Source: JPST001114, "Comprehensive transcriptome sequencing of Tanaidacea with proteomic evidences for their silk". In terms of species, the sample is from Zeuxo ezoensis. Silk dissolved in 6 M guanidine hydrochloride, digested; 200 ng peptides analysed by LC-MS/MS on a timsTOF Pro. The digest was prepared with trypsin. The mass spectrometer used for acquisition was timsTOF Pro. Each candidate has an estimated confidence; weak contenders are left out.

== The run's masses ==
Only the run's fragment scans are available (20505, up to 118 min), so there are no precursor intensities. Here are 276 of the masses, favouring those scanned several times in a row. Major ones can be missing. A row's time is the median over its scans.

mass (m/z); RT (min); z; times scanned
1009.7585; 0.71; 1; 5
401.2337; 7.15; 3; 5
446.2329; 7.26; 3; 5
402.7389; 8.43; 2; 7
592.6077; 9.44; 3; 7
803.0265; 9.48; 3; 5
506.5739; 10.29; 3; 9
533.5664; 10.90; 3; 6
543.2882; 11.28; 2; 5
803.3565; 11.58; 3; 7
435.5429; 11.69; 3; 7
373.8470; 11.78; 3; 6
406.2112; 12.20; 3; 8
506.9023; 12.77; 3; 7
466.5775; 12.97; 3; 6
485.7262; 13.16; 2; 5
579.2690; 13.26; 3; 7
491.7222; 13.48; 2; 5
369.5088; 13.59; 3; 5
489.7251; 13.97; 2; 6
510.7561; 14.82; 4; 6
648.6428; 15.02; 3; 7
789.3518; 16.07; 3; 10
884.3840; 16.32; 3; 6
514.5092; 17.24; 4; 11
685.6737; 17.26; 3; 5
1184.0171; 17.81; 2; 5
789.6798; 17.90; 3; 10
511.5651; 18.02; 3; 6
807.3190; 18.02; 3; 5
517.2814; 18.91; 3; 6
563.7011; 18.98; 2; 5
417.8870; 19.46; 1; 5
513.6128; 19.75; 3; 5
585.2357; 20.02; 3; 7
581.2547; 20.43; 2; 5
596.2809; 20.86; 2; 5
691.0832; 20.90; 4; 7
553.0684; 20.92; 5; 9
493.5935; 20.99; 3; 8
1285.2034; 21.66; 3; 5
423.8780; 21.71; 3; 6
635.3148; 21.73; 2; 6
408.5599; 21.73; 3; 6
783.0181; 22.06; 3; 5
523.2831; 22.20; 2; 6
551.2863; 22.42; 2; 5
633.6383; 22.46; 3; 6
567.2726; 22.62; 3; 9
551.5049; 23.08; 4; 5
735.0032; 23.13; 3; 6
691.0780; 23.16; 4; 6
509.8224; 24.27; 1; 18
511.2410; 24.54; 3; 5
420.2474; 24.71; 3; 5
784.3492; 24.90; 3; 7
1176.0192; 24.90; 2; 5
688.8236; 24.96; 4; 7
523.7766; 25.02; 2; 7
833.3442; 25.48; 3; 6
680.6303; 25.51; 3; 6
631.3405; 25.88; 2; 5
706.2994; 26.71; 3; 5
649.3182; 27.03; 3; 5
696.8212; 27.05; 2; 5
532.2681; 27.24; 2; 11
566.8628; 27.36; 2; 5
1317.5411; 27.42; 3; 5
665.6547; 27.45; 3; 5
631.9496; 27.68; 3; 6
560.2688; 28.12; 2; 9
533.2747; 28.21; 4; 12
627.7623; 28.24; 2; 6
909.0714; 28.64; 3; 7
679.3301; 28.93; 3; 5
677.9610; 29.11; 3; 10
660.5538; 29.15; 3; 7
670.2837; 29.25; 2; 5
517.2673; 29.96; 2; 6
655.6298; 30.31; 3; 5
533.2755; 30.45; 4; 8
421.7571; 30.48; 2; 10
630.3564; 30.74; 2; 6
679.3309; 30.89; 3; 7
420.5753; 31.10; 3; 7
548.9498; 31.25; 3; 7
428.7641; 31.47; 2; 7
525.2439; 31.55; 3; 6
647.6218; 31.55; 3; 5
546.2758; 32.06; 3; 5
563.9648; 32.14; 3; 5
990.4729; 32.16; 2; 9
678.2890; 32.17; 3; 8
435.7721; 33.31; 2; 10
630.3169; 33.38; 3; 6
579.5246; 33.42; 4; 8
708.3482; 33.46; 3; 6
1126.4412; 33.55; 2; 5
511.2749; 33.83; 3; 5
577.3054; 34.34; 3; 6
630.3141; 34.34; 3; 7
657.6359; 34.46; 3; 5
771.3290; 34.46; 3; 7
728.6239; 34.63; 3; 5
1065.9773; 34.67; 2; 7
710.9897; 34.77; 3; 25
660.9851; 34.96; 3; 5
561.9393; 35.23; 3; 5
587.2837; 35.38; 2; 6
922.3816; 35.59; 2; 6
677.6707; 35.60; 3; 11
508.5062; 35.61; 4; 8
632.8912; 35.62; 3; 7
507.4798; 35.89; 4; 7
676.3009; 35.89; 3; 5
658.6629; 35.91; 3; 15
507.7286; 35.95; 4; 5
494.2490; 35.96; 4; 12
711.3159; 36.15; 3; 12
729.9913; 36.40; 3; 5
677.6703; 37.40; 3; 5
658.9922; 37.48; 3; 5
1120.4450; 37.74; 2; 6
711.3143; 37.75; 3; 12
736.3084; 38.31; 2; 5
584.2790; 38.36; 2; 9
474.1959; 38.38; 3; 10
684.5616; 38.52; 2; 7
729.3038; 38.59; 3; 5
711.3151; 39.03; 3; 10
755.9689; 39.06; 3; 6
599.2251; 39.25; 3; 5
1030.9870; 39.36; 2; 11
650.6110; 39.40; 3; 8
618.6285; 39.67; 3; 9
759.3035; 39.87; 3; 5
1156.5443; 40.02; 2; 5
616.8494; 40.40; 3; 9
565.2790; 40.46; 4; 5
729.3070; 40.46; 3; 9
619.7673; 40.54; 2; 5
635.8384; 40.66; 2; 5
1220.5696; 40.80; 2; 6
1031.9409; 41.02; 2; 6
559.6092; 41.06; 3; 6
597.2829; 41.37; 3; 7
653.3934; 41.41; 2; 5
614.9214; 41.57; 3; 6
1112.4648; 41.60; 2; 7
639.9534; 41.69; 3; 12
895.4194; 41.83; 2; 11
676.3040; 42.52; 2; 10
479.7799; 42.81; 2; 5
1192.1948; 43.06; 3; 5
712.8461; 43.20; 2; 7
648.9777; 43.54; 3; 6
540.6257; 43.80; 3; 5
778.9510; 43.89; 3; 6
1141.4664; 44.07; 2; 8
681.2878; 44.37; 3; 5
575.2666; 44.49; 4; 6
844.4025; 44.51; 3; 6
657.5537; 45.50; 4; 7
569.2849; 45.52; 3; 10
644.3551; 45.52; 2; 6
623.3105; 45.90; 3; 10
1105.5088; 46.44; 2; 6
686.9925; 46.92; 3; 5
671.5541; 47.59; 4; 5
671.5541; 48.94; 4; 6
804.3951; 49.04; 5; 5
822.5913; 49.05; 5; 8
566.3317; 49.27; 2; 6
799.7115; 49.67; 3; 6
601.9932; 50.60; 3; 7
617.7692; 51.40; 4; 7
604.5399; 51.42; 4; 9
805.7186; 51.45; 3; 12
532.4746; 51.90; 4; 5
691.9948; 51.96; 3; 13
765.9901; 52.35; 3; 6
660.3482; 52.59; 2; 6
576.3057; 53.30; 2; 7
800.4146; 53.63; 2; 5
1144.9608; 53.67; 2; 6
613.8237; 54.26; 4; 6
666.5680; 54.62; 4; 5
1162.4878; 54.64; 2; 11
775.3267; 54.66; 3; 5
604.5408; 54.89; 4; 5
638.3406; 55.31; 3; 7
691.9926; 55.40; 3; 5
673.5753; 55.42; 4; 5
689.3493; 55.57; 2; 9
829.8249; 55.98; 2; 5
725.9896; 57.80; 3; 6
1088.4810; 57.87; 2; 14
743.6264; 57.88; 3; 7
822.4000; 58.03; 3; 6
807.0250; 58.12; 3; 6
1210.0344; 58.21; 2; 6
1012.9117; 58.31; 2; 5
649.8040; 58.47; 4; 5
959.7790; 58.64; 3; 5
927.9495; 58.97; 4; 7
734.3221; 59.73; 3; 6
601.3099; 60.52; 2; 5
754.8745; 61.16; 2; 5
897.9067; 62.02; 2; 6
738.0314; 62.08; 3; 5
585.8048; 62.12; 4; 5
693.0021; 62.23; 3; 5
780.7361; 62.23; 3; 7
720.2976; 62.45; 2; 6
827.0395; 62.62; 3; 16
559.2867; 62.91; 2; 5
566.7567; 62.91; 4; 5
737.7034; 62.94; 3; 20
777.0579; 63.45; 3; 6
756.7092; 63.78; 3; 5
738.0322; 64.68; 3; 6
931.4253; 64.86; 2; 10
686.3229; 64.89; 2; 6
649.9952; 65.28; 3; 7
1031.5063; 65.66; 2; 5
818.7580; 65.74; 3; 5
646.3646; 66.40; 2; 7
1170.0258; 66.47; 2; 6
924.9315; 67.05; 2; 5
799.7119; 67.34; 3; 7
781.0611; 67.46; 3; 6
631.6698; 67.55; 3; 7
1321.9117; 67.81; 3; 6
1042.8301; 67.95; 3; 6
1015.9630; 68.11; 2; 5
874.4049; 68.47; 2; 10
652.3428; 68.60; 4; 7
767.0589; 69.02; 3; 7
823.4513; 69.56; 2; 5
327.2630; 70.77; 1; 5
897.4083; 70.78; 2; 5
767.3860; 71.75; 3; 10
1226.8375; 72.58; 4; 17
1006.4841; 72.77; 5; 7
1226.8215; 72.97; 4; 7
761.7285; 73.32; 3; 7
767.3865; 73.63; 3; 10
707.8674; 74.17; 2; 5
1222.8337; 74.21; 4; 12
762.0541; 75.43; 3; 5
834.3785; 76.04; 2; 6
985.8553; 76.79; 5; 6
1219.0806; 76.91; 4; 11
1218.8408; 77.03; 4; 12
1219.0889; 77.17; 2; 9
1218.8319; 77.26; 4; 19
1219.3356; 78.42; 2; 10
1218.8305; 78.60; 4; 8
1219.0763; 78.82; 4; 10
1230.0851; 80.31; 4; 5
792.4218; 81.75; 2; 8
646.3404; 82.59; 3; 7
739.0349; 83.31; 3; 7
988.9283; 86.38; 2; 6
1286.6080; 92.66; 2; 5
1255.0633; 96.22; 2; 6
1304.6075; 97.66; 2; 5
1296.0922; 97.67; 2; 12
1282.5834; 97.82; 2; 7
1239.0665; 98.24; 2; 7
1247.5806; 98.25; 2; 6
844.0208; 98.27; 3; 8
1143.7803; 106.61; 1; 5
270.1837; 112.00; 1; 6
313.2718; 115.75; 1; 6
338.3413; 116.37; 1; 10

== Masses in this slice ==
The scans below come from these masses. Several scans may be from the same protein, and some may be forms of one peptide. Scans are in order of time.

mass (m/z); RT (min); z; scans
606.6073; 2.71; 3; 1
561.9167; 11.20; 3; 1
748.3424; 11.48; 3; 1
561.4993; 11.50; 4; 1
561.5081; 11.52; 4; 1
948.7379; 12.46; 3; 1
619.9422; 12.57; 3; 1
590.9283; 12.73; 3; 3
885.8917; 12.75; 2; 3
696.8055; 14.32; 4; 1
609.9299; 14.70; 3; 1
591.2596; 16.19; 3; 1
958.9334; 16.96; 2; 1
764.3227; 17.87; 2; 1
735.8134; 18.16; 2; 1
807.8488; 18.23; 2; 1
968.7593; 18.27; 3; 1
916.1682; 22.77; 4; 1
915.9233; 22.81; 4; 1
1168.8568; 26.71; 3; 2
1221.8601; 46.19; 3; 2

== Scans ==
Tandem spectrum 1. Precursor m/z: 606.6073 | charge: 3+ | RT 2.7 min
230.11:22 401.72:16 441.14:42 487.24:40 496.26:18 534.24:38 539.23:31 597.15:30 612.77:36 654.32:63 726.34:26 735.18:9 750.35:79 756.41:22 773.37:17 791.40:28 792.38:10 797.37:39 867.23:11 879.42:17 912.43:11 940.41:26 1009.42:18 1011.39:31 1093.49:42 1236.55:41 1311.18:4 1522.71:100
Explained peaks: 496.26 [y4]; 654.32 [y6]; 791.40 [y7]; 1093.49 [y10]; 726.34 [y14(2+)]; 1522.71 [y15]; 797.37 [y16(2+)]; 940.41 [b10]; 773.37 [y7-18]; 1009.42 [b11-18]
Putative IDs:
#1 SHAASQ(deam)AATNSHSASFSR, uncertain
#2 SHAASQAATN(deam)SHSASFSR, outside chance
From: Fibroin 2A (A0A8K1SRZ6, Zeuxo ezoensis)

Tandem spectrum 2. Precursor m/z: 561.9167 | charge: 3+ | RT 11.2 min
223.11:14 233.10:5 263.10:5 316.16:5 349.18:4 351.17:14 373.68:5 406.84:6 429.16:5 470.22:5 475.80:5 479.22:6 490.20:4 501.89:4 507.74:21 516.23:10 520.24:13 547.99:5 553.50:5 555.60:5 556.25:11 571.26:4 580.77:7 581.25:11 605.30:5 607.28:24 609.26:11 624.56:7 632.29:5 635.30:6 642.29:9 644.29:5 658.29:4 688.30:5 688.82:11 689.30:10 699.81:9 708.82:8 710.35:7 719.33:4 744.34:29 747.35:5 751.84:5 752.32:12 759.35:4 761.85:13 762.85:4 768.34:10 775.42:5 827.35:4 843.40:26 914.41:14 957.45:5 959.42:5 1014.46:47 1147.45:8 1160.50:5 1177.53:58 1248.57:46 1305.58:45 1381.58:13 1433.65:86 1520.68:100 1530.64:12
Explained peaks: 520.24 [y5]; 607.28 [y6]; 744.34 [y7]; 843.40 [y8]; 957.45 [y9]; 479.22 [y9(2+)]; 1014.46 [y10]; 507.74 [y10(2+)]; 1177.53 [y11]; 1248.57 [y12]; 1305.58 [y13]; 688.82 [y14(2+)]; 1433.65 [y15]; 1520.68 [y16]; 470.22 [y9-18(2+)]; 1160.50 [y11-17]; 644.29 [y13-18(2+)]; 708.82 [y15-17(2+)]; 751.84 [y16-18(2+)]; 752.32 [y16-17(2+)]; 223.11 [a2]; 556.25 [p-17(3+)]
Putative IDs:
#1 YSGAGAYGNVHSNSGSR, secure
From: Fibroin 2A (A0A8K1SRZ6, Zeuxo ezoensis)

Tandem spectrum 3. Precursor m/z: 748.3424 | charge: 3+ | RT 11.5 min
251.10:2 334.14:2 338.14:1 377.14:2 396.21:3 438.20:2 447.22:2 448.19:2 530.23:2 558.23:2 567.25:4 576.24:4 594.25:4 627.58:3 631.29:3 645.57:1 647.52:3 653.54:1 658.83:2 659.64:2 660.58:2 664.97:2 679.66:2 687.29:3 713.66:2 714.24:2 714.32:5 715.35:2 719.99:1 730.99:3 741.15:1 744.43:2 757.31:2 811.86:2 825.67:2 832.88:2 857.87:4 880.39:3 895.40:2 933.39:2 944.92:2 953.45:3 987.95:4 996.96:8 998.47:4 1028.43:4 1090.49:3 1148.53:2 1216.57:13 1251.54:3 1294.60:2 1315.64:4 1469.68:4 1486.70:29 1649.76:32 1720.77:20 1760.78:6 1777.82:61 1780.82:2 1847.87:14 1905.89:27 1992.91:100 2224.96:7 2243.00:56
Explained peaks: 396.21 [y8(2+)]; 1216.57 [y12]; 1315.64 [y13]; 715.35 [y14(2+)]; 1486.70 [y15]; 1649.76 [y16]; 1777.82 [y18]; 1905.89 [y20]; 953.45 [y20(2+)]; 1992.91 [y21]; 996.96 [y21(2+)]; 251.10 [b2]; 338.14 [b3]; 594.25 [b7]; 757.31 [b8]; 1251.54 [b13]; 1469.68 [y15-17]; 1760.78 [y18-17]; 944.92 [y20-17(2+)]; 987.95 [y21-18(2+)]; 377.14 [b4-18]; 448.19 [b5-18]; 576.24 [b7-18]; 2243.00 [p]
Putative IDs:
#1 SYSGAGAYGNVHSNSGSRSAASR, probable
From: Fibroin 2A (A0A8K1SRZ6, Zeuxo ezoensis)

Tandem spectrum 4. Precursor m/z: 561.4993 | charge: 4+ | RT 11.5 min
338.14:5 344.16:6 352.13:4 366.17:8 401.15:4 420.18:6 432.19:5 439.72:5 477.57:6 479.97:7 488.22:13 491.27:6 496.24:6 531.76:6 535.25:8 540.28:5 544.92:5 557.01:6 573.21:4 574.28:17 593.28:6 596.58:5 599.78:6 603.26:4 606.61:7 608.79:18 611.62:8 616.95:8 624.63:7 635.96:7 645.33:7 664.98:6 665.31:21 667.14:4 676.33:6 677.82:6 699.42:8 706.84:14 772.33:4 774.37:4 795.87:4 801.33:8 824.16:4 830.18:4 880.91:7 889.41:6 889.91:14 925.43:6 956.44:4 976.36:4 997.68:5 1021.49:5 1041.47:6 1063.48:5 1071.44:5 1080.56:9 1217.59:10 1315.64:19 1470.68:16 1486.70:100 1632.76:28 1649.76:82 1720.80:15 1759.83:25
The same neutral mass as scan 3, in a different charge state and at about the same time. Recurring here: scan 3's b3, y13, y15 and y16.
Explained peaks: 439.72 [y9(2+)]; 608.79 [y12(2+)]; 1315.64 [y13]; 1486.70 [y15]; 496.24 [y15(3+)]; 1649.76 [y16]; 1720.80 [y17]; 574.28 [y17(3+)]; 889.41 [y18(2+)]; 593.28 [y18(3+)]; 635.96 [y20(3+)]; 664.98 [y21(3+)]; 338.14 [b3]; 774.37 [y8-17]; 488.22 [y10-17(2+)]; 599.78 [y12-18(2+)]; 706.84 [y14-17(2+)]; 1632.76 [y16-17]; 1759.83 [y18-18]; 880.91 [y18-17(2+)]; 557.01 [p-18(4+)]
Putative IDs:
#1 SYSGAGAYGNVHSNSGSRSAASR, probable
From: Fibroin 2A (A0A8K1SRZ6, Zeuxo ezoensis)

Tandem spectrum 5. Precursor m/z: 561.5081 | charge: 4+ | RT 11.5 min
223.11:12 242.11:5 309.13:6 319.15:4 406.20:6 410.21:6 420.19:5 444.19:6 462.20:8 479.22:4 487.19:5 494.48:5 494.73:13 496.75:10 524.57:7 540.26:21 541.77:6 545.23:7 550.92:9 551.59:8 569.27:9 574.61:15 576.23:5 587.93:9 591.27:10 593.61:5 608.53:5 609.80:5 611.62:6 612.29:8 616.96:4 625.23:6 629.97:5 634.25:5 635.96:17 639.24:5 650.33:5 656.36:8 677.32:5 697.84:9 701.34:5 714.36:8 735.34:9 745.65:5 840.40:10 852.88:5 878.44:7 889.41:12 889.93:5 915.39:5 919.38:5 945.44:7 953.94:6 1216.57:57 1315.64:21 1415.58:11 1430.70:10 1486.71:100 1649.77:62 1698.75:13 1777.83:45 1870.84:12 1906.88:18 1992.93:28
Same neutral mass as scan 3, at another charge and at about the same time. Recurring here: that scan's y12, y13, y15, y16, y18 and y21.
Explained peaks: 878.44 [y9]; 496.75 [y10(2+)]; 540.26 [y11(2+)]; 1216.57 [y12]; 406.20 [y12(3+)]; 1315.64 [y13]; 1486.71 [y15]; 1649.77 [y16]; 1777.83 [y18]; 889.41 [y18(2+)]; 616.96 [y19(3+)]; 635.96 [y20(3+)]; 1992.93 [y21]; 735.34 [y15-17(2+)]; 576.23 [b7-18]; 223.11 [a2]
Putative IDs:
#1 SYSGAGAYGNVHSNSGSRSAASR, secure
From: Fibroin 2A (A0A8K1SRZ6, Zeuxo ezoensis)

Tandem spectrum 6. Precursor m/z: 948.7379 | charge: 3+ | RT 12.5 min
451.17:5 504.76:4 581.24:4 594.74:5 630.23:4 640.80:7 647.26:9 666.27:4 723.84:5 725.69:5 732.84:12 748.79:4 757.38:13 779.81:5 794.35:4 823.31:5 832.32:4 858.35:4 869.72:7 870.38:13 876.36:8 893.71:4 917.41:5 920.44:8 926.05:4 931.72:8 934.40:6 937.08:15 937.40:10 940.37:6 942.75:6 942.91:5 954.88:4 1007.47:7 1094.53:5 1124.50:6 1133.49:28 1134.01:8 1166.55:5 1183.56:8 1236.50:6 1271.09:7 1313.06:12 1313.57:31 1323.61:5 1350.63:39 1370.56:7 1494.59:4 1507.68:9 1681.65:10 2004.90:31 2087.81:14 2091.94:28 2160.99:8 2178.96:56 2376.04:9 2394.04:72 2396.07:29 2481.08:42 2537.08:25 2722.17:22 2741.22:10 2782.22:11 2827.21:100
Explained peaks: 451.17 [y5]; 666.27 [y7]; 1236.50 [y13]; 647.26 [y14(2+)]; 1494.59 [y16]; 2087.81 [y22]; 757.38 [b8]; 920.44 [b9]; 1007.47 [b10]; 1094.53 [b11]; 1350.63 [b14]; 732.84 [b15(2+)]; 2004.90 [b21]; 2091.94 [b22]; 2178.96 [b23]; 1133.49 [b24(2+)]; 2394.04 [b25]; 2481.08 [b26]; 1313.06 [b28(2+)]; 823.31 [y9-17]; 723.84 [b15-18(2+)]; 2160.99 [b23-18]; 1124.50 [b24-18(2+)]; 2376.04 [b25-18]; 2722.17 [b29-17]; 942.75 [p-18(3+)]; 1313.57 [b28(2+) isotope]
Putative IDs:
#1 RLSGGSAQYSSANANSGSHATSSSQSGSNS, probable
From: Fibroin 2A (A0A8K1SRZ6, Zeuxo ezoensis)

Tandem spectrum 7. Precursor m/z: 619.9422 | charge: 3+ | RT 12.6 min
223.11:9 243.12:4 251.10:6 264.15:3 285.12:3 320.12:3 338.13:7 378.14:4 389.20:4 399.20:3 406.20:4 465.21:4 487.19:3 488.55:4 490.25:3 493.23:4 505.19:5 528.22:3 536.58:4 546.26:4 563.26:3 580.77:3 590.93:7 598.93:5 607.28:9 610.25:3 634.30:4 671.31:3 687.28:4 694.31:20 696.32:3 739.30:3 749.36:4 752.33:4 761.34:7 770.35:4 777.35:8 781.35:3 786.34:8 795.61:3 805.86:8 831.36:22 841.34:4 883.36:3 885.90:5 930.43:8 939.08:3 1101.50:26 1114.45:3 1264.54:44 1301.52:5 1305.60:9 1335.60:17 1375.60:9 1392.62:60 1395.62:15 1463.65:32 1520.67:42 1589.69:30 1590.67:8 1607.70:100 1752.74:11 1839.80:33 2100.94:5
Relative to scan 5, the neutral mass is about 385.20 Da lighter. Moved by the same mass: scan 5's y9 to 493.23 (y5 here), y12 to 831.36 (y8 here), y13 to 930.43 (y9 here), y15 to 1101.50 (y11 here), y16 to 1264.54 (y12 here).
Explained peaks: 406.20 [y4]; 493.23 [y5]; 607.28 [y6]; 694.31 [y7]; 831.36 [y8]; 930.43 [y9]; 1101.50 [y11]; 1264.54 [y12]; 1335.60 [y13]; 1392.62 [y14]; 1463.65 [y15]; 1520.67 [y16]; 1607.70 [y17]; 885.90 [y18(2+)]; 590.93 [y18(3+)]; 251.10 [b2]; 338.13 [b3]; 1752.74 [b18]; 1375.60 [y14-17]; 752.33 [y16-17(2+)]; 1589.69 [y17-18]; 1590.67 [y17-17]; 320.12 [b3-18]; 505.19 [b6-18]; 739.30 [b8-18]; 223.11 [a2]
Putative IDs:
#1 SYSGAGAYGNVHSNSGSRS, secure
From: Fibroin 2A (A0A8K1SRZ6, Zeuxo ezoensis)

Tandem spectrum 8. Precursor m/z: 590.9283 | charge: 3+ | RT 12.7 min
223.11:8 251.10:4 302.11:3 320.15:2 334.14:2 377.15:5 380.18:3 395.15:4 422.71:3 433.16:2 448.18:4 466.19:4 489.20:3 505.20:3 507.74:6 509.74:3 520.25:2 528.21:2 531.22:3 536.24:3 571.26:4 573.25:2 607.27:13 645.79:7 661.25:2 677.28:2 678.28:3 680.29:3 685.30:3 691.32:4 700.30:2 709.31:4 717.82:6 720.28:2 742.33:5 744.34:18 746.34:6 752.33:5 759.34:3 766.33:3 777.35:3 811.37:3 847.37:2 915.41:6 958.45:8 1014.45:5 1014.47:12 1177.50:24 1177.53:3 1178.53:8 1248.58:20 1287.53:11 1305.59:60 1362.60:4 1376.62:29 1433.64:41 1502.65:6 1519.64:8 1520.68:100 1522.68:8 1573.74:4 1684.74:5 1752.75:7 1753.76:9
Compared with scan 2, the neutral mass is about 87.03 Da heavier. Recurring here: scan 2's y7, y10, y10(2+), y11, y12, y13, y15 and y16.
Explained peaks: 520.25 [y5]; 607.27 [y6]; 744.34 [y7]; 1014.47 [y10]; 507.74 [y10(2+)]; 1177.53 [y11]; 1248.58 [y12]; 1305.59 [y13]; 1376.62 [y14]; 1433.64 [y15]; 1520.68 [y16]; 251.10 [b2]; 395.15 [b4]; 466.19 [b5]; 680.29 [y14-17(2+)]; 1502.65 [y16-18]; 752.33 [y16-17(2+)]; 377.15 [b4-18]; 448.18 [b5-18]; 505.20 [b6-18]
Putative IDs:
#1 SYSGAGAYGNVHSNSGSR, secure
From: Fibroin 2A (A0A8K1SRZ6, Zeuxo ezoensis)

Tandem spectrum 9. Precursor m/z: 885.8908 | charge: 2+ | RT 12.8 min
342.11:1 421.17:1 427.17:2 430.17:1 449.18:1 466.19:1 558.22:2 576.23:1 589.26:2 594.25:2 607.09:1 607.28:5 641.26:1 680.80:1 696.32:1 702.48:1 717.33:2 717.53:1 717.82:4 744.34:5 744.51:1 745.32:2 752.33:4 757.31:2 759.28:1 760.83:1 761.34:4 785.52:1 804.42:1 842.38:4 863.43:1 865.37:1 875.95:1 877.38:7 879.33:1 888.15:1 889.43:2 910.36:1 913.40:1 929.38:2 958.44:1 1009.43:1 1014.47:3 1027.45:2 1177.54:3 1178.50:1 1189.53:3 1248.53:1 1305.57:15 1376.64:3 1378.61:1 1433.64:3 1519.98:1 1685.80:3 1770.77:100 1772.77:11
The same neutral mass as scan 8, in a different charge state and at about the same time. Shared peaks include that scan's b5, y6, y7, y10, y11, y13, y14 and y15.
Explained peaks: 607.28 [y6]; 744.34 [y7]; 1014.47 [y10]; 1177.54 [y11]; 1305.57 [y13]; 1376.64 [y14]; 1433.64 [y15]; 717.33 [y15(2+)]; 760.83 [y16(2+)]; 842.38 [y17(2+)]; 466.19 [b5]; 594.25 [b7]; 757.31 [b8]; 1027.45 [b11]; 752.33 [y16-17(2+)]; 576.23 [b7-18]; 910.36 [b10-18]; 1009.43 [b11-18]; 877.38 [p-17(2+)]; 1770.77 [p]
Putative IDs:
#1 SYSGAGAYGNVHSNSGSR, secure
From: Fibroin 2A (A0A8K1SRZ6, Zeuxo ezoensis)

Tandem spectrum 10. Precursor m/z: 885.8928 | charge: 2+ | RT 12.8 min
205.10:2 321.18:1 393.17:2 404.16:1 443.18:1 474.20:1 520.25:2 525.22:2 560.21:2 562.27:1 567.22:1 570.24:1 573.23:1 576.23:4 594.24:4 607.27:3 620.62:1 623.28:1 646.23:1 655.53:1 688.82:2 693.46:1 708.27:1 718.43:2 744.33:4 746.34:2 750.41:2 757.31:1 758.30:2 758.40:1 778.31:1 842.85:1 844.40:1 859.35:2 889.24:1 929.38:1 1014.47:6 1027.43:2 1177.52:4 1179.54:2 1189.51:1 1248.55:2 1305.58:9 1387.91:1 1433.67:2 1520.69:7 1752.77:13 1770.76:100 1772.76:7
Same precursor as scan 9 and at about the same time. The peaks in common include scan 9's b8, b11, y6, y7, y10, y11, y13 and y15.
Explained peaks: 520.25 [y5]; 607.27 [y6]; 744.33 [y7]; 1014.47 [y10]; 1177.52 [y11]; 1248.55 [y12]; 1305.58 [y13]; 688.82 [y14(2+)]; 1433.67 [y15]; 1520.69 [y16]; 594.24 [b7]; 757.31 [b8]; 1027.43 [b11]; 576.23 [b7-18]; 1770.76 [p]
Putative IDs:
#1 SYSGAGAYGNVHSNSGSR, secure
From: Fibroin 2A (A0A8K1SRZ6, Zeuxo ezoensis)

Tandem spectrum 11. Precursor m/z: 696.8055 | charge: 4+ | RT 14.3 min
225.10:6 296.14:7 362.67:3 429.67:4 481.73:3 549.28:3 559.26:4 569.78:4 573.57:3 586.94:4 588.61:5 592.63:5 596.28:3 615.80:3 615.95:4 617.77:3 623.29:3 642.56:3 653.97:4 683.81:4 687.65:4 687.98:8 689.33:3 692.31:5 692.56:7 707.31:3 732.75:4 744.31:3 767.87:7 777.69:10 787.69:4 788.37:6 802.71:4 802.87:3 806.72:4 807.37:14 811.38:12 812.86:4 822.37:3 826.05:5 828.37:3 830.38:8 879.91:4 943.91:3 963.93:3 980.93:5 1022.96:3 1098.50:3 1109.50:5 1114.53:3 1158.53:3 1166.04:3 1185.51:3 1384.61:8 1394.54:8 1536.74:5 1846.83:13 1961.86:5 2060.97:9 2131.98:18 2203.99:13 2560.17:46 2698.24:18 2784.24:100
Explained peaks: 828.37 [y8]; 767.87 [y15(2+)]; 811.38 [y16(2+)]; 879.91 [y17(2+)]; 586.94 [y17(3+)]; 615.95 [y18(3+)]; 653.97 [y19(3+)]; 2060.97 [y20]; 687.65 [y20(3+)]; 2131.98 [y21]; 1166.04 [y23(2+)]; 777.69 [y23(3+)]; 806.72 [y24(3+)]; 830.38 [y25(3+)]; 2560.17 [y26]; 296.14 [b3]; 362.67 [b8(2+)]; 802.87 [y16-17(2+)]; 707.31 [b8-17]; 807.37 [b9-18]; 812.86 [b17-18(2+)]; 692.31 [p-18(4+)]; 692.56 [p-17(4+)]; 687.98 [y20(3+) isotope]
Putative IDs:
#1 SHAASQAATNSHSASFSRASSTSGAYSR, probable
From: Fibroin 2A (A0A8K1SRZ6, Zeuxo ezoensis)

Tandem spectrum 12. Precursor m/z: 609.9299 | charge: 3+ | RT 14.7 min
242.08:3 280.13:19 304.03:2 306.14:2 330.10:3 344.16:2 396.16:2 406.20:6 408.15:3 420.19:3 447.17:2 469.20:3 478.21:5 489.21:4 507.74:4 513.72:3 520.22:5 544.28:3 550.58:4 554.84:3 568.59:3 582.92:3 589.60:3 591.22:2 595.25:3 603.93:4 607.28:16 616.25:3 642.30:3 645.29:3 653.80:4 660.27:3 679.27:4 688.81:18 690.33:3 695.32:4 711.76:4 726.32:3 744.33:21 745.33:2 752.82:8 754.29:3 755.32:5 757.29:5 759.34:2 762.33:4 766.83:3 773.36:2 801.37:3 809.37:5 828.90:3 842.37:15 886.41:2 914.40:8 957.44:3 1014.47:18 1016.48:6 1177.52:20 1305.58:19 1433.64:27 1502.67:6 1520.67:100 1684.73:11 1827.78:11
Relative to scan 10, the neutral mass is about 57.00 Da heavier. The peaks in common include scan 10's y6, y7, y10, y11, y13, y14(2+), y15 and y16.
Explained peaks: 406.20 [y4]; 607.28 [y6]; 744.33 [y7]; 957.44 [y9]; 1014.47 [y10]; 507.74 [y10(2+)]; 1177.52 [y11]; 1305.58 [y13]; 688.81 [y14(2+)]; 1433.64 [y15]; 1520.67 [y16]; 842.37 [y17(2+)]; 755.32 [b15(2+)]; 726.32 [y7-18]; 1502.67 [y16-18]; 280.13 [a2]; 603.93 [p-18(3+)]; 914.40 [p(2+)]; 1827.78 [p]
Putative IDs:
#1 (cam)-SYSGAGAYGNVHSNSGSR, probable
From: Fibroin 2A (A0A8K1SRZ6, Zeuxo ezoensis)

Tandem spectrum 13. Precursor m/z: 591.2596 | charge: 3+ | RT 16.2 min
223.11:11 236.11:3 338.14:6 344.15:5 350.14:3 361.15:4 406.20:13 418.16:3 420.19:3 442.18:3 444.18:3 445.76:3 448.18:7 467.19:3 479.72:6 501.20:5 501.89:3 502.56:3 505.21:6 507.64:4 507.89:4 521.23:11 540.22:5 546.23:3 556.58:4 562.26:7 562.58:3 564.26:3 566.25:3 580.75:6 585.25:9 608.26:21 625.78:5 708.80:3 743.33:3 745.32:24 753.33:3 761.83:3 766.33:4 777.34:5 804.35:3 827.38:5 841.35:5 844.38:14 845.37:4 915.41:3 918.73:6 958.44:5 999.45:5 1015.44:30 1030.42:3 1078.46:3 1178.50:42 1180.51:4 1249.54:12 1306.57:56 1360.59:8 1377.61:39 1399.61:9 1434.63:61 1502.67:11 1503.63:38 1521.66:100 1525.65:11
Against scan 10, this peptide measures about 0.99 Da heavier. Moved by the same mass: scan 10's y5 to 521.23, y6 to 608.26, y7 to 745.32, y10 to 1015.44, y11 to 1178.50.
Explained peaks: 406.20 [y4]; 521.23 [y5]; 608.26 [y6]; 745.32 [y7]; 844.38 [y8]; 958.44 [y9]; 479.72 [y9(2+)]; 1015.44 [y10]; 1178.50 [y11]; 1249.54 [y12]; 1306.57 [y13]; 1377.61 [y14]; 1434.63 [y15]; 1521.66 [y16]; 507.89 [y16(3+)]; 338.14 [b3]; 580.75 [y11-18(2+)]; 1360.59 [y14-17]; 708.80 [y15-18(2+)]; 448.18 [b5-18]; 505.21 [b6-18]; 223.11 [a2]; 585.25 [p-18(3+)]
Putative IDs:
#1 SYSGAGAYGNVHSN(deam)SGSR, secure
From: Fibroin 2A (A0A8K1SRZ6, Zeuxo ezoensis)

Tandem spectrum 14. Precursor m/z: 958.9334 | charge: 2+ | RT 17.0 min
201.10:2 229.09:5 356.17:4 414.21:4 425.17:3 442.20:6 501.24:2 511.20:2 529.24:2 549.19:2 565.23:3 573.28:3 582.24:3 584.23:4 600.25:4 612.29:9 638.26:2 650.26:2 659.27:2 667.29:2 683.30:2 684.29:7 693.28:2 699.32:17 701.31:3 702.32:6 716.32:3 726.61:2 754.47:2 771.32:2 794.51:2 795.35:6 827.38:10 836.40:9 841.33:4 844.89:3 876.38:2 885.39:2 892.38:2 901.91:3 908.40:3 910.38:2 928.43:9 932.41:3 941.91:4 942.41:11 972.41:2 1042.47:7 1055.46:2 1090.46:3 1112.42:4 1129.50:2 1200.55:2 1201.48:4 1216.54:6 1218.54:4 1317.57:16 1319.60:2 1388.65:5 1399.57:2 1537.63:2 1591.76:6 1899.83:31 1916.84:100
Explained peaks: 612.29 [y6]; 699.32 [y7]; 827.38 [y9]; 928.43 [y10]; 1042.47 [y11]; 1129.50 [y12]; 1216.54 [y13]; 1317.57 [y14]; 1388.65 [y15]; 795.35 [y17(2+)]; 844.89 [y18(2+)]; 901.91 [y19(2+)]; 229.09 [b2]; 442.20 [b4]; 529.24 [b5]; 701.31 [b7]; 1090.46 [b11]; 1218.54 [b13]; 600.25 [y13-17(2+)]; 683.30 [b7-18]; 684.29 [b7-17]; 771.32 [b8-17]; 972.41 [b10-17]; 1201.48 [b13-17]; 201.10 [a2]; 414.21 [a4]; 1916.84 [p]
Putative IDs:
#1 NNVNSATSSNTGASSGSFSK, secure
From: Fibroin 2A (A0A8K1SRZ6, Zeuxo ezoensis)

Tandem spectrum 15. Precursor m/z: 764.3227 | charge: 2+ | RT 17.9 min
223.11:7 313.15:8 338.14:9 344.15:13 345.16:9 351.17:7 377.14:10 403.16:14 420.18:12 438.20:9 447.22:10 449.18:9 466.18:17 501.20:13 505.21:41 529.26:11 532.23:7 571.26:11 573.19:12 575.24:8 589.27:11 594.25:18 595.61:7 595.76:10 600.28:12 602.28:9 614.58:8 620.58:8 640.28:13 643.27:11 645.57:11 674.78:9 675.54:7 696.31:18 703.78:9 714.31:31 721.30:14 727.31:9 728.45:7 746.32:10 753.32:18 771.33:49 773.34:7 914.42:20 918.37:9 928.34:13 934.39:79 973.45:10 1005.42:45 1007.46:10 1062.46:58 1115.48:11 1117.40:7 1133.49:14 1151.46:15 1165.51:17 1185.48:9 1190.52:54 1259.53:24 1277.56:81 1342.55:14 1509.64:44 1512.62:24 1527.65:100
Compared with scan 8, this peptide measures about 243.13 Da lighter. Shared peaks include scan 8's b5. Shifted by that mass: scan 8's y7 to 501.20 (y5 here), y10 to 771.33 (y8 here), y11 to 934.39 (y9 here), y12 to 1005.42 (y10 here), y13 to 1062.46 (y11 here).
Explained peaks: 501.20 [y5]; 600.28 [y6]; 714.31 [y7]; 771.33 [y8]; 934.39 [y9]; 1005.42 [y10]; 1062.46 [y11]; 1133.49 [y12]; 1190.52 [y13]; 595.76 [y13(2+)]; 1277.56 [y14]; 338.14 [b3]; 466.18 [b5]; 594.25 [b7]; 696.31 [y7-18]; 753.32 [y8-18]; 1115.48 [y12-18]; 1259.53 [y14-18]; 377.14 [b4-18]; 505.21 [b6-18]; 674.78 [b14-17(2+)]; 223.11 [a2]
Putative IDs:
#1 SYSGAGAYGNVHSNSG, secure
From: Fibroin 2A (A0A8K1SRZ6, Zeuxo ezoensis)

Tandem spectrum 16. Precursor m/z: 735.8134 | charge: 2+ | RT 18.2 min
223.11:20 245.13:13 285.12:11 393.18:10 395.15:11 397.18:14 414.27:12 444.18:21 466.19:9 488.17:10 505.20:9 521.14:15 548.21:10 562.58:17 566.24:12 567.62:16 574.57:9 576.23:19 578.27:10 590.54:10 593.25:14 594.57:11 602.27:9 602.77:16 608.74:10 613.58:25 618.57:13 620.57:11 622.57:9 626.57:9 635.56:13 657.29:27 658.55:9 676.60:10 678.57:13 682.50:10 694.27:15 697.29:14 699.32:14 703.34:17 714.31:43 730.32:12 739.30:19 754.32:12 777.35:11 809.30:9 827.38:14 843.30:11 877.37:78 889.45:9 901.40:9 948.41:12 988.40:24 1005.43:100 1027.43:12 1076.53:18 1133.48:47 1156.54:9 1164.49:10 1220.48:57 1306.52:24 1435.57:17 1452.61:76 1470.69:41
Relative to scan 15, the neutral mass is about 57.02 Da lighter. The peaks in common include that scan's b5. Shifted by that mass: scan 15's y5 to 444.18 (y4 here), y7 to 657.29 (y6 here), y8 to 714.31 (y7 here), y9 to 877.37 (y8 here), y10 to 948.41 (y9 here).
Explained peaks: 444.18 [y4]; 657.29 [y6]; 714.31 [y7]; 877.37 [y8]; 948.41 [y9]; 1005.43 [y10]; 1133.48 [y12]; 395.15 [b4]; 466.19 [b5]; 1027.43 [b11]; 1164.49 [b12]; 697.29 [y7-17]; 988.40 [y10-17]; 602.27 [y13-17(2+)]; 505.20 [b6-18]; 576.23 [b7-18]; 739.30 [b8-18]; 223.11 [a2]
Putative IDs:
#1 SYSGAGAYGNVHSNS, secure
From: Fibroin 2A (A0A8K1SRZ6, Zeuxo ezoensis)

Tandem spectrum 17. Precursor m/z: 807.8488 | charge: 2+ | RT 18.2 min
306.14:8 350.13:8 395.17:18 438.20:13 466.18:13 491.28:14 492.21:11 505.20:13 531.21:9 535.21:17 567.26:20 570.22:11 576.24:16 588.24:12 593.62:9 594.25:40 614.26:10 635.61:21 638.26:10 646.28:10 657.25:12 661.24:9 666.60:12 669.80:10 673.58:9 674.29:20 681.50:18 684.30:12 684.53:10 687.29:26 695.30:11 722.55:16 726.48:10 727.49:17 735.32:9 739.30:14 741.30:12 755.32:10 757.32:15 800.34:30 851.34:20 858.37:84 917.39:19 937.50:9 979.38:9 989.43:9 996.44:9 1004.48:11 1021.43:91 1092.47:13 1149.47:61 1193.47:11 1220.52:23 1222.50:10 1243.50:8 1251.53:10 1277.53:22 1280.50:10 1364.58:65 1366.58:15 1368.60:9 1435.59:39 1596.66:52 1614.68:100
Relative to scan 15, the neutral mass is about 87.05 Da heavier. Recurring here: scan 15's b5 and b7. Shifted by that mass: scan 15's y8 to 858.37 (y9 here), y9 to 1021.43 (y10 here), y10 to 1092.47 (y11 here), y12 to 1220.52 (y13 here).
Explained peaks: 588.24 [y6]; 858.37 [y9]; 1021.43 [y10]; 1092.47 [y11]; 1149.47 [y12]; 1220.52 [y13]; 1277.53 [y14]; 1364.58 [y15]; 466.18 [b5]; 594.25 [b7]; 757.32 [b8]; 1251.53 [b13]; 755.32 [b16(2+)]; 570.22 [y6-18]; 505.20 [b6-18]; 576.24 [b7-18]; 739.30 [b8-18]; 674.29 [b14-18(2+)]; 1435.59 [b15-17]; 438.20 [a5]; 1614.68 [p]
Putative IDs:
#1 SYSGAGAYGNVHSNSGS, probable
From: Fibroin 2A (A0A8K1SRZ6, Zeuxo ezoensis)

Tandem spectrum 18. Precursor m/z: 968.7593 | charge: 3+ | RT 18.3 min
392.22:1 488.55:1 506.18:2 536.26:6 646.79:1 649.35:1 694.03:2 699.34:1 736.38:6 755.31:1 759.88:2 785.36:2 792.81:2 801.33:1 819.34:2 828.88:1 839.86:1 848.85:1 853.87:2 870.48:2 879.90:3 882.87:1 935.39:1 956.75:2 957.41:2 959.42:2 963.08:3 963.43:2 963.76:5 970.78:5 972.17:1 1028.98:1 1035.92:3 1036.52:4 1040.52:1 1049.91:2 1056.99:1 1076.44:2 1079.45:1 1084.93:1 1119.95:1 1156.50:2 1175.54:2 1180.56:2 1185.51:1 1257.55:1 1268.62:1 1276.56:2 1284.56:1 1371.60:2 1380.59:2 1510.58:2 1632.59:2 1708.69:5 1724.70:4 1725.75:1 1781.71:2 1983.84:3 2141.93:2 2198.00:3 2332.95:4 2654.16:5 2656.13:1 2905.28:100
Explained peaks: 536.26 [y6]; 649.35 [y7]; 736.38 [y8]; 1036.52 [y11]; 1180.56 [y13]; 785.36 [y17(2+)]; 828.88 [y18(2+)]; 2654.16 [y29]; 1076.44 [b11]; 755.31 [b16(2+)]; 819.34 [b17(2+)]; 1724.70 [b18]; 1781.71 [b19]; 1084.93 [b23(2+)]; 506.18 [b5-17]; 882.87 [b19-17(2+)]; 1119.95 [b24-17(2+)]; 963.08 [p-17(3+)]
Putative IDs:
#1 YSSANANSGSHATSSSQSGSNSVSLGSSASK, probable
From: Fibroin 2A (A0A8K1SRZ6, Zeuxo ezoensis)

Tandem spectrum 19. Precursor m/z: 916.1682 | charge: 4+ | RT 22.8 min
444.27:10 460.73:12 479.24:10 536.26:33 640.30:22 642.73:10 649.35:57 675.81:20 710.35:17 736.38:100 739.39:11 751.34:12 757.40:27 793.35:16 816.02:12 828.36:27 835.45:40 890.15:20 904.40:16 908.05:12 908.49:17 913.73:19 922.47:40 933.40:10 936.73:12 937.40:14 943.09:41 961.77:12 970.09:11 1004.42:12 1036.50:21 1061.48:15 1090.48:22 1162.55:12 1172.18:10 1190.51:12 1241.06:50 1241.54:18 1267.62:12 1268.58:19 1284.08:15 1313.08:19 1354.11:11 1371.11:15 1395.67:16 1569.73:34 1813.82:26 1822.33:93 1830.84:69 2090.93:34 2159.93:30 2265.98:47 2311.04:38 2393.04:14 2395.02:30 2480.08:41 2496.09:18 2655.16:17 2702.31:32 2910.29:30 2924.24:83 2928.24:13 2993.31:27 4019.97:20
Explained peaks: 479.24 [y5]; 536.26 [y6]; 649.35 [y7]; 736.38 [y8]; 835.45 [y9]; 922.47 [y10]; 1267.62 [y14]; 1395.67 [y15]; 1569.73 [y17]; 2311.04 [y25]; 2496.09 [y27]; 1284.08 [y28(2+)]; 1371.11 [y30(2+)]; 757.40 [b8]; 460.73 [b9(2+)]; 640.30 [b13(2+)]; 675.81 [b14(2+)]; 2265.98 [b24]; 1241.06 [b26(2+)]; 1313.08 [b28(2+)]; 913.73 [b29(3+)]; 1061.48 [b34(3+)]; 1090.48 [b35(3+)]; 1172.18 [b38(3+)]; 1162.55 [y13-18]; 739.39 [b8-18]; 1830.84 [p(2+)]
Putative IDs:
#1 RLSGGSAQYSSANANSGSHATSSSQSGSNSVSLGSSASK selected as M+1, probable
#2 RLSGGSAQYSSANAN(deam)SGSHATSSSQSGSNSVSLGSSASK, outside chance
From: Fibroin 2A (A0A8K1SRZ6, Zeuxo ezoensis)

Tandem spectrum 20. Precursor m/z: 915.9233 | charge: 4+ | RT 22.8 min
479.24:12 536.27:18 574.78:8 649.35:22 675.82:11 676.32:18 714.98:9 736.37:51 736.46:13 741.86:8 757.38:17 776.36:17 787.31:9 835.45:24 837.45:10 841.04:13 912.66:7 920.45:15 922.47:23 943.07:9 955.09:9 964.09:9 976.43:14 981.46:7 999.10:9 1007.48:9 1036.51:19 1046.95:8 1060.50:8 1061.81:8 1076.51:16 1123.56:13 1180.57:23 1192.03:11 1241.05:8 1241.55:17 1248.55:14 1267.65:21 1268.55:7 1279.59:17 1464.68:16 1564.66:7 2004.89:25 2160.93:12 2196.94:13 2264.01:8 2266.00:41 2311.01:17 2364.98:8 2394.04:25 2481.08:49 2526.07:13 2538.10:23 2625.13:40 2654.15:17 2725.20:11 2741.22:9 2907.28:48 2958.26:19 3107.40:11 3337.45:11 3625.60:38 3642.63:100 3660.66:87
Compared with scan 18, the neutral mass is about 756.41 Da heavier. Recurring here: that scan's y6, y7, y8, y11, y13 and y29. Shifted by that mass: scan 18's b18 to 2481.08 (b26 here), b19 to 2538.10 (b27 here).
Explained peaks: 479.24 [y5]; 536.27 [y6]; 649.35 [y7]; 736.37 [y8]; 835.45 [y9]; 922.47 [y10]; 1036.51 [y11]; 1123.56 [y12]; 1180.57 [y13]; 741.86 [y16(2+)]; 2196.94 [y24]; 2311.01 [y25]; 1248.55 [y27(2+)]; 2654.15 [y29]; 2741.22 [y30]; 757.38 [b8]; 920.45 [b9]; 1007.48 [b10]; 1279.59 [b13]; 675.82 [b14(2+)]; 1464.68 [b15]; 776.36 [b16(2+)]; 2004.89 [b21]; 2266.00 [b24]; 2394.04 [b25]; 2481.08 [b26]; 1241.05 [b26(2+)]; 2538.10 [b27]; 2625.13 [b28]; 1046.95 [y23-17(2+)]; 1076.51 [b11-18]; 2160.93 [b23-18]; 2907.28 [b31-18]; 3107.40 [b33-18]; 3660.66 [p]; 1241.55 [b26(2+) isotope]
Putative IDs:
#1 RLSGGSAQYSSANANSGSHATSSSQSGSNSVSLGSSASK, secure
From: Fibroin 2A (A0A8K1SRZ6, Zeuxo ezoensis)

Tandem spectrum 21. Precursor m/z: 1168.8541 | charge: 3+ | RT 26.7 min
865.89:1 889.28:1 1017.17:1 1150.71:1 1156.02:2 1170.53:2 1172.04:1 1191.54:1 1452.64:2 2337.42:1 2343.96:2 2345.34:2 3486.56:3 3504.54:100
Explained peaks: 1156.02 [y25(2+)]; 1191.54 [y26(2+)]; 1452.64 [b16]
Putative IDs:
#1 LSGGSAQYSSANANSGSHATSSSQSGSNSVSLGSSASK, uncertain
From: Fibroin 2A (A0A8K1SRZ6, Zeuxo ezoensis), if the peptide is right

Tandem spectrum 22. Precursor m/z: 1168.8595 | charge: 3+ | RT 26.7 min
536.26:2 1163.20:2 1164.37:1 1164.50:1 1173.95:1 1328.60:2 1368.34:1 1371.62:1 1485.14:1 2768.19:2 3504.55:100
Explained peaks: 536.26 [y6]; 1485.14 [b32(2+)]; 1163.20 [p-17(3+)]; 3504.55 [p]
Putative IDs:
#1 LSGGSAQYSSANANSGSHATSSSQSGSNSVSLGSSASK, uncertain
From: Fibroin 2A (A0A8K1SRZ6, Zeuxo ezoensis), if the peptide is right

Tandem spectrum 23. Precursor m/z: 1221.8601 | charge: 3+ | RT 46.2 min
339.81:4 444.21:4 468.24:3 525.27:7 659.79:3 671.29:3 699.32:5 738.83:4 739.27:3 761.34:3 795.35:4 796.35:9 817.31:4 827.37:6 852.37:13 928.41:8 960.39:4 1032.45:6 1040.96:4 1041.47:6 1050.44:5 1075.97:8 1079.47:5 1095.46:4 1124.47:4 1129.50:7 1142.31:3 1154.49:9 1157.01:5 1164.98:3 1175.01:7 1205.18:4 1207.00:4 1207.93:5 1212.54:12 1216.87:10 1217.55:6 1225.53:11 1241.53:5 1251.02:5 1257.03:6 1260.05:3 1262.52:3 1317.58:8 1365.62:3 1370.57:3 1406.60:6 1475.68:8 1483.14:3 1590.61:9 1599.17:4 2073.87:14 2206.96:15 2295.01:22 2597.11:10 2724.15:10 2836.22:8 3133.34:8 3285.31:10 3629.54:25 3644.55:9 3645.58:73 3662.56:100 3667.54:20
Compared with scan 14, the neutral mass is about 1746.71 Da heavier. The peaks in common include scan 14's y7, y9, y10, y12, y14 and y17(2+).
Explained peaks: 468.24 [y4]; 525.27 [y5]; 699.32 [y7]; 827.37 [y9]; 928.41 [y10]; 1129.50 [y12]; 1317.58 [y14]; 1475.68 [y16]; 795.35 [y17(2+)]; 1075.97 [y22(2+)]; 2295.01 [y24]; 2597.11 [y28]; 1406.60 [y30(2+)]; 3133.34 [y33]; 444.21 [b4]; 852.37 [b8]; 1154.49 [b11]; 1241.53 [b12]; 1175.01 [y25-17(2+)]; 671.29 [b7-18]; 1050.44 [b10-17]
Putative IDs:
#1 DISQSTGYSQSSGASGAYNNVNSATSSNTGASSGSFSK, probable
From: Fibroin 2A (A0A8K1SRZ6, Zeuxo ezoensis)

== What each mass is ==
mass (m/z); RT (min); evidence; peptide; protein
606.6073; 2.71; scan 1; SHAASQ(deam)AATNSHSASFSR (site uncertain); Fibroin 2A (A0A8K1SRZ6)
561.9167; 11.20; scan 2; YSGAGAYGNVHSNSGSR; Fibroin 2A (A0A8K1SRZ6)
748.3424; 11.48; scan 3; SYSGAGAYGNVHSNSGSRSAASR; Fibroin 2A (A0A8K1SRZ6)
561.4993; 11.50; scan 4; SYSGAGAYGNVHSNSGSRSAASR; Fibroin 2A (A0A8K1SRZ6)
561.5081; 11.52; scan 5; SYSGAGAYGNVHSNSGSRSAASR; Fibroin 2A (A0A8K1SRZ6)
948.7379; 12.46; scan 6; RLSGGSAQYSSANANSGSHATSSSQSGSNS; Fibroin 2A (A0A8K1SRZ6)
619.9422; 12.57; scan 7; SYSGAGAYGNVHSNSGSRS; Fibroin 2A (A0A8K1SRZ6)
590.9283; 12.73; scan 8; SYSGAGAYGNVHSNSGSR; Fibroin 2A (A0A8K1SRZ6)
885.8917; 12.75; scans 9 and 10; SYSGAGAYGNVHSNSGSR; Fibroin 2A (A0A8K1SRZ6)
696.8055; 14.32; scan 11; SHAASQAATNSHSASFSRASSTSGAYSR; Fibroin 2A (A0A8K1SRZ6)
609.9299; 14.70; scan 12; (cam)-SYSGAGAYGNVHSNSGSR; Fibroin 2A (A0A8K1SRZ6)
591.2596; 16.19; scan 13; SYSGAGAYGNVHSN(deam)SGSR; Fibroin 2A (A0A8K1SRZ6)
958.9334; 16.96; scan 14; NNVNSATSSNTGASSGSFSK; Fibroin 2A (A0A8K1SRZ6)
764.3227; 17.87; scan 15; SYSGAGAYGNVHSNSG; Fibroin 2A (A0A8K1SRZ6)
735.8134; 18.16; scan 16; SYSGAGAYGNVHSNS; Fibroin 2A (A0A8K1SRZ6)
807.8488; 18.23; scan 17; SYSGAGAYGNVHSNSGS; Fibroin 2A (A0A8K1SRZ6)
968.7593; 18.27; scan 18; YSSANANSGSHATSSSQSGSNSVSLGSSASK; Fibroin 2A (A0A8K1SRZ6)
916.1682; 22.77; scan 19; RLSGGSAQYSSANANSGSHATSSSQSGSNSVSLGSSASK selected as M+1; Fibroin 2A (A0A8K1SRZ6)
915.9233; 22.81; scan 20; RLSGGSAQYSSANANSGSHATSSSQSGSNSVSLGSSASK; Fibroin 2A (A0A8K1SRZ6)
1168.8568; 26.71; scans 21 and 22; LSGGSAQYSSANANSGSHATSSSQSGSNSVSLGSSASK (uncertain); Fibroin 2A (A0A8K1SRZ6), if the peptide is right
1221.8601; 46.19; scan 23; DISQSTGYSQSSGASGAYNNVNSATSSNTGASSGSFSK; Fibroin 2A (A0A8K1SRZ6)

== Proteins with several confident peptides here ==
- Scans 1, 2, 3, 4, 5, 6, 7, 8, 9, 10, 11, 12, 13, 14, 15, 16, 17, 18, 19, 20 and 23: 14 peptides of Fibroin 2A (A0A8K1SRZ6, Zeuxo ezoensis). These scans cover residues 282-381 and 432-459 of its 1909 residues. Scans 21 and 22 may belong here too.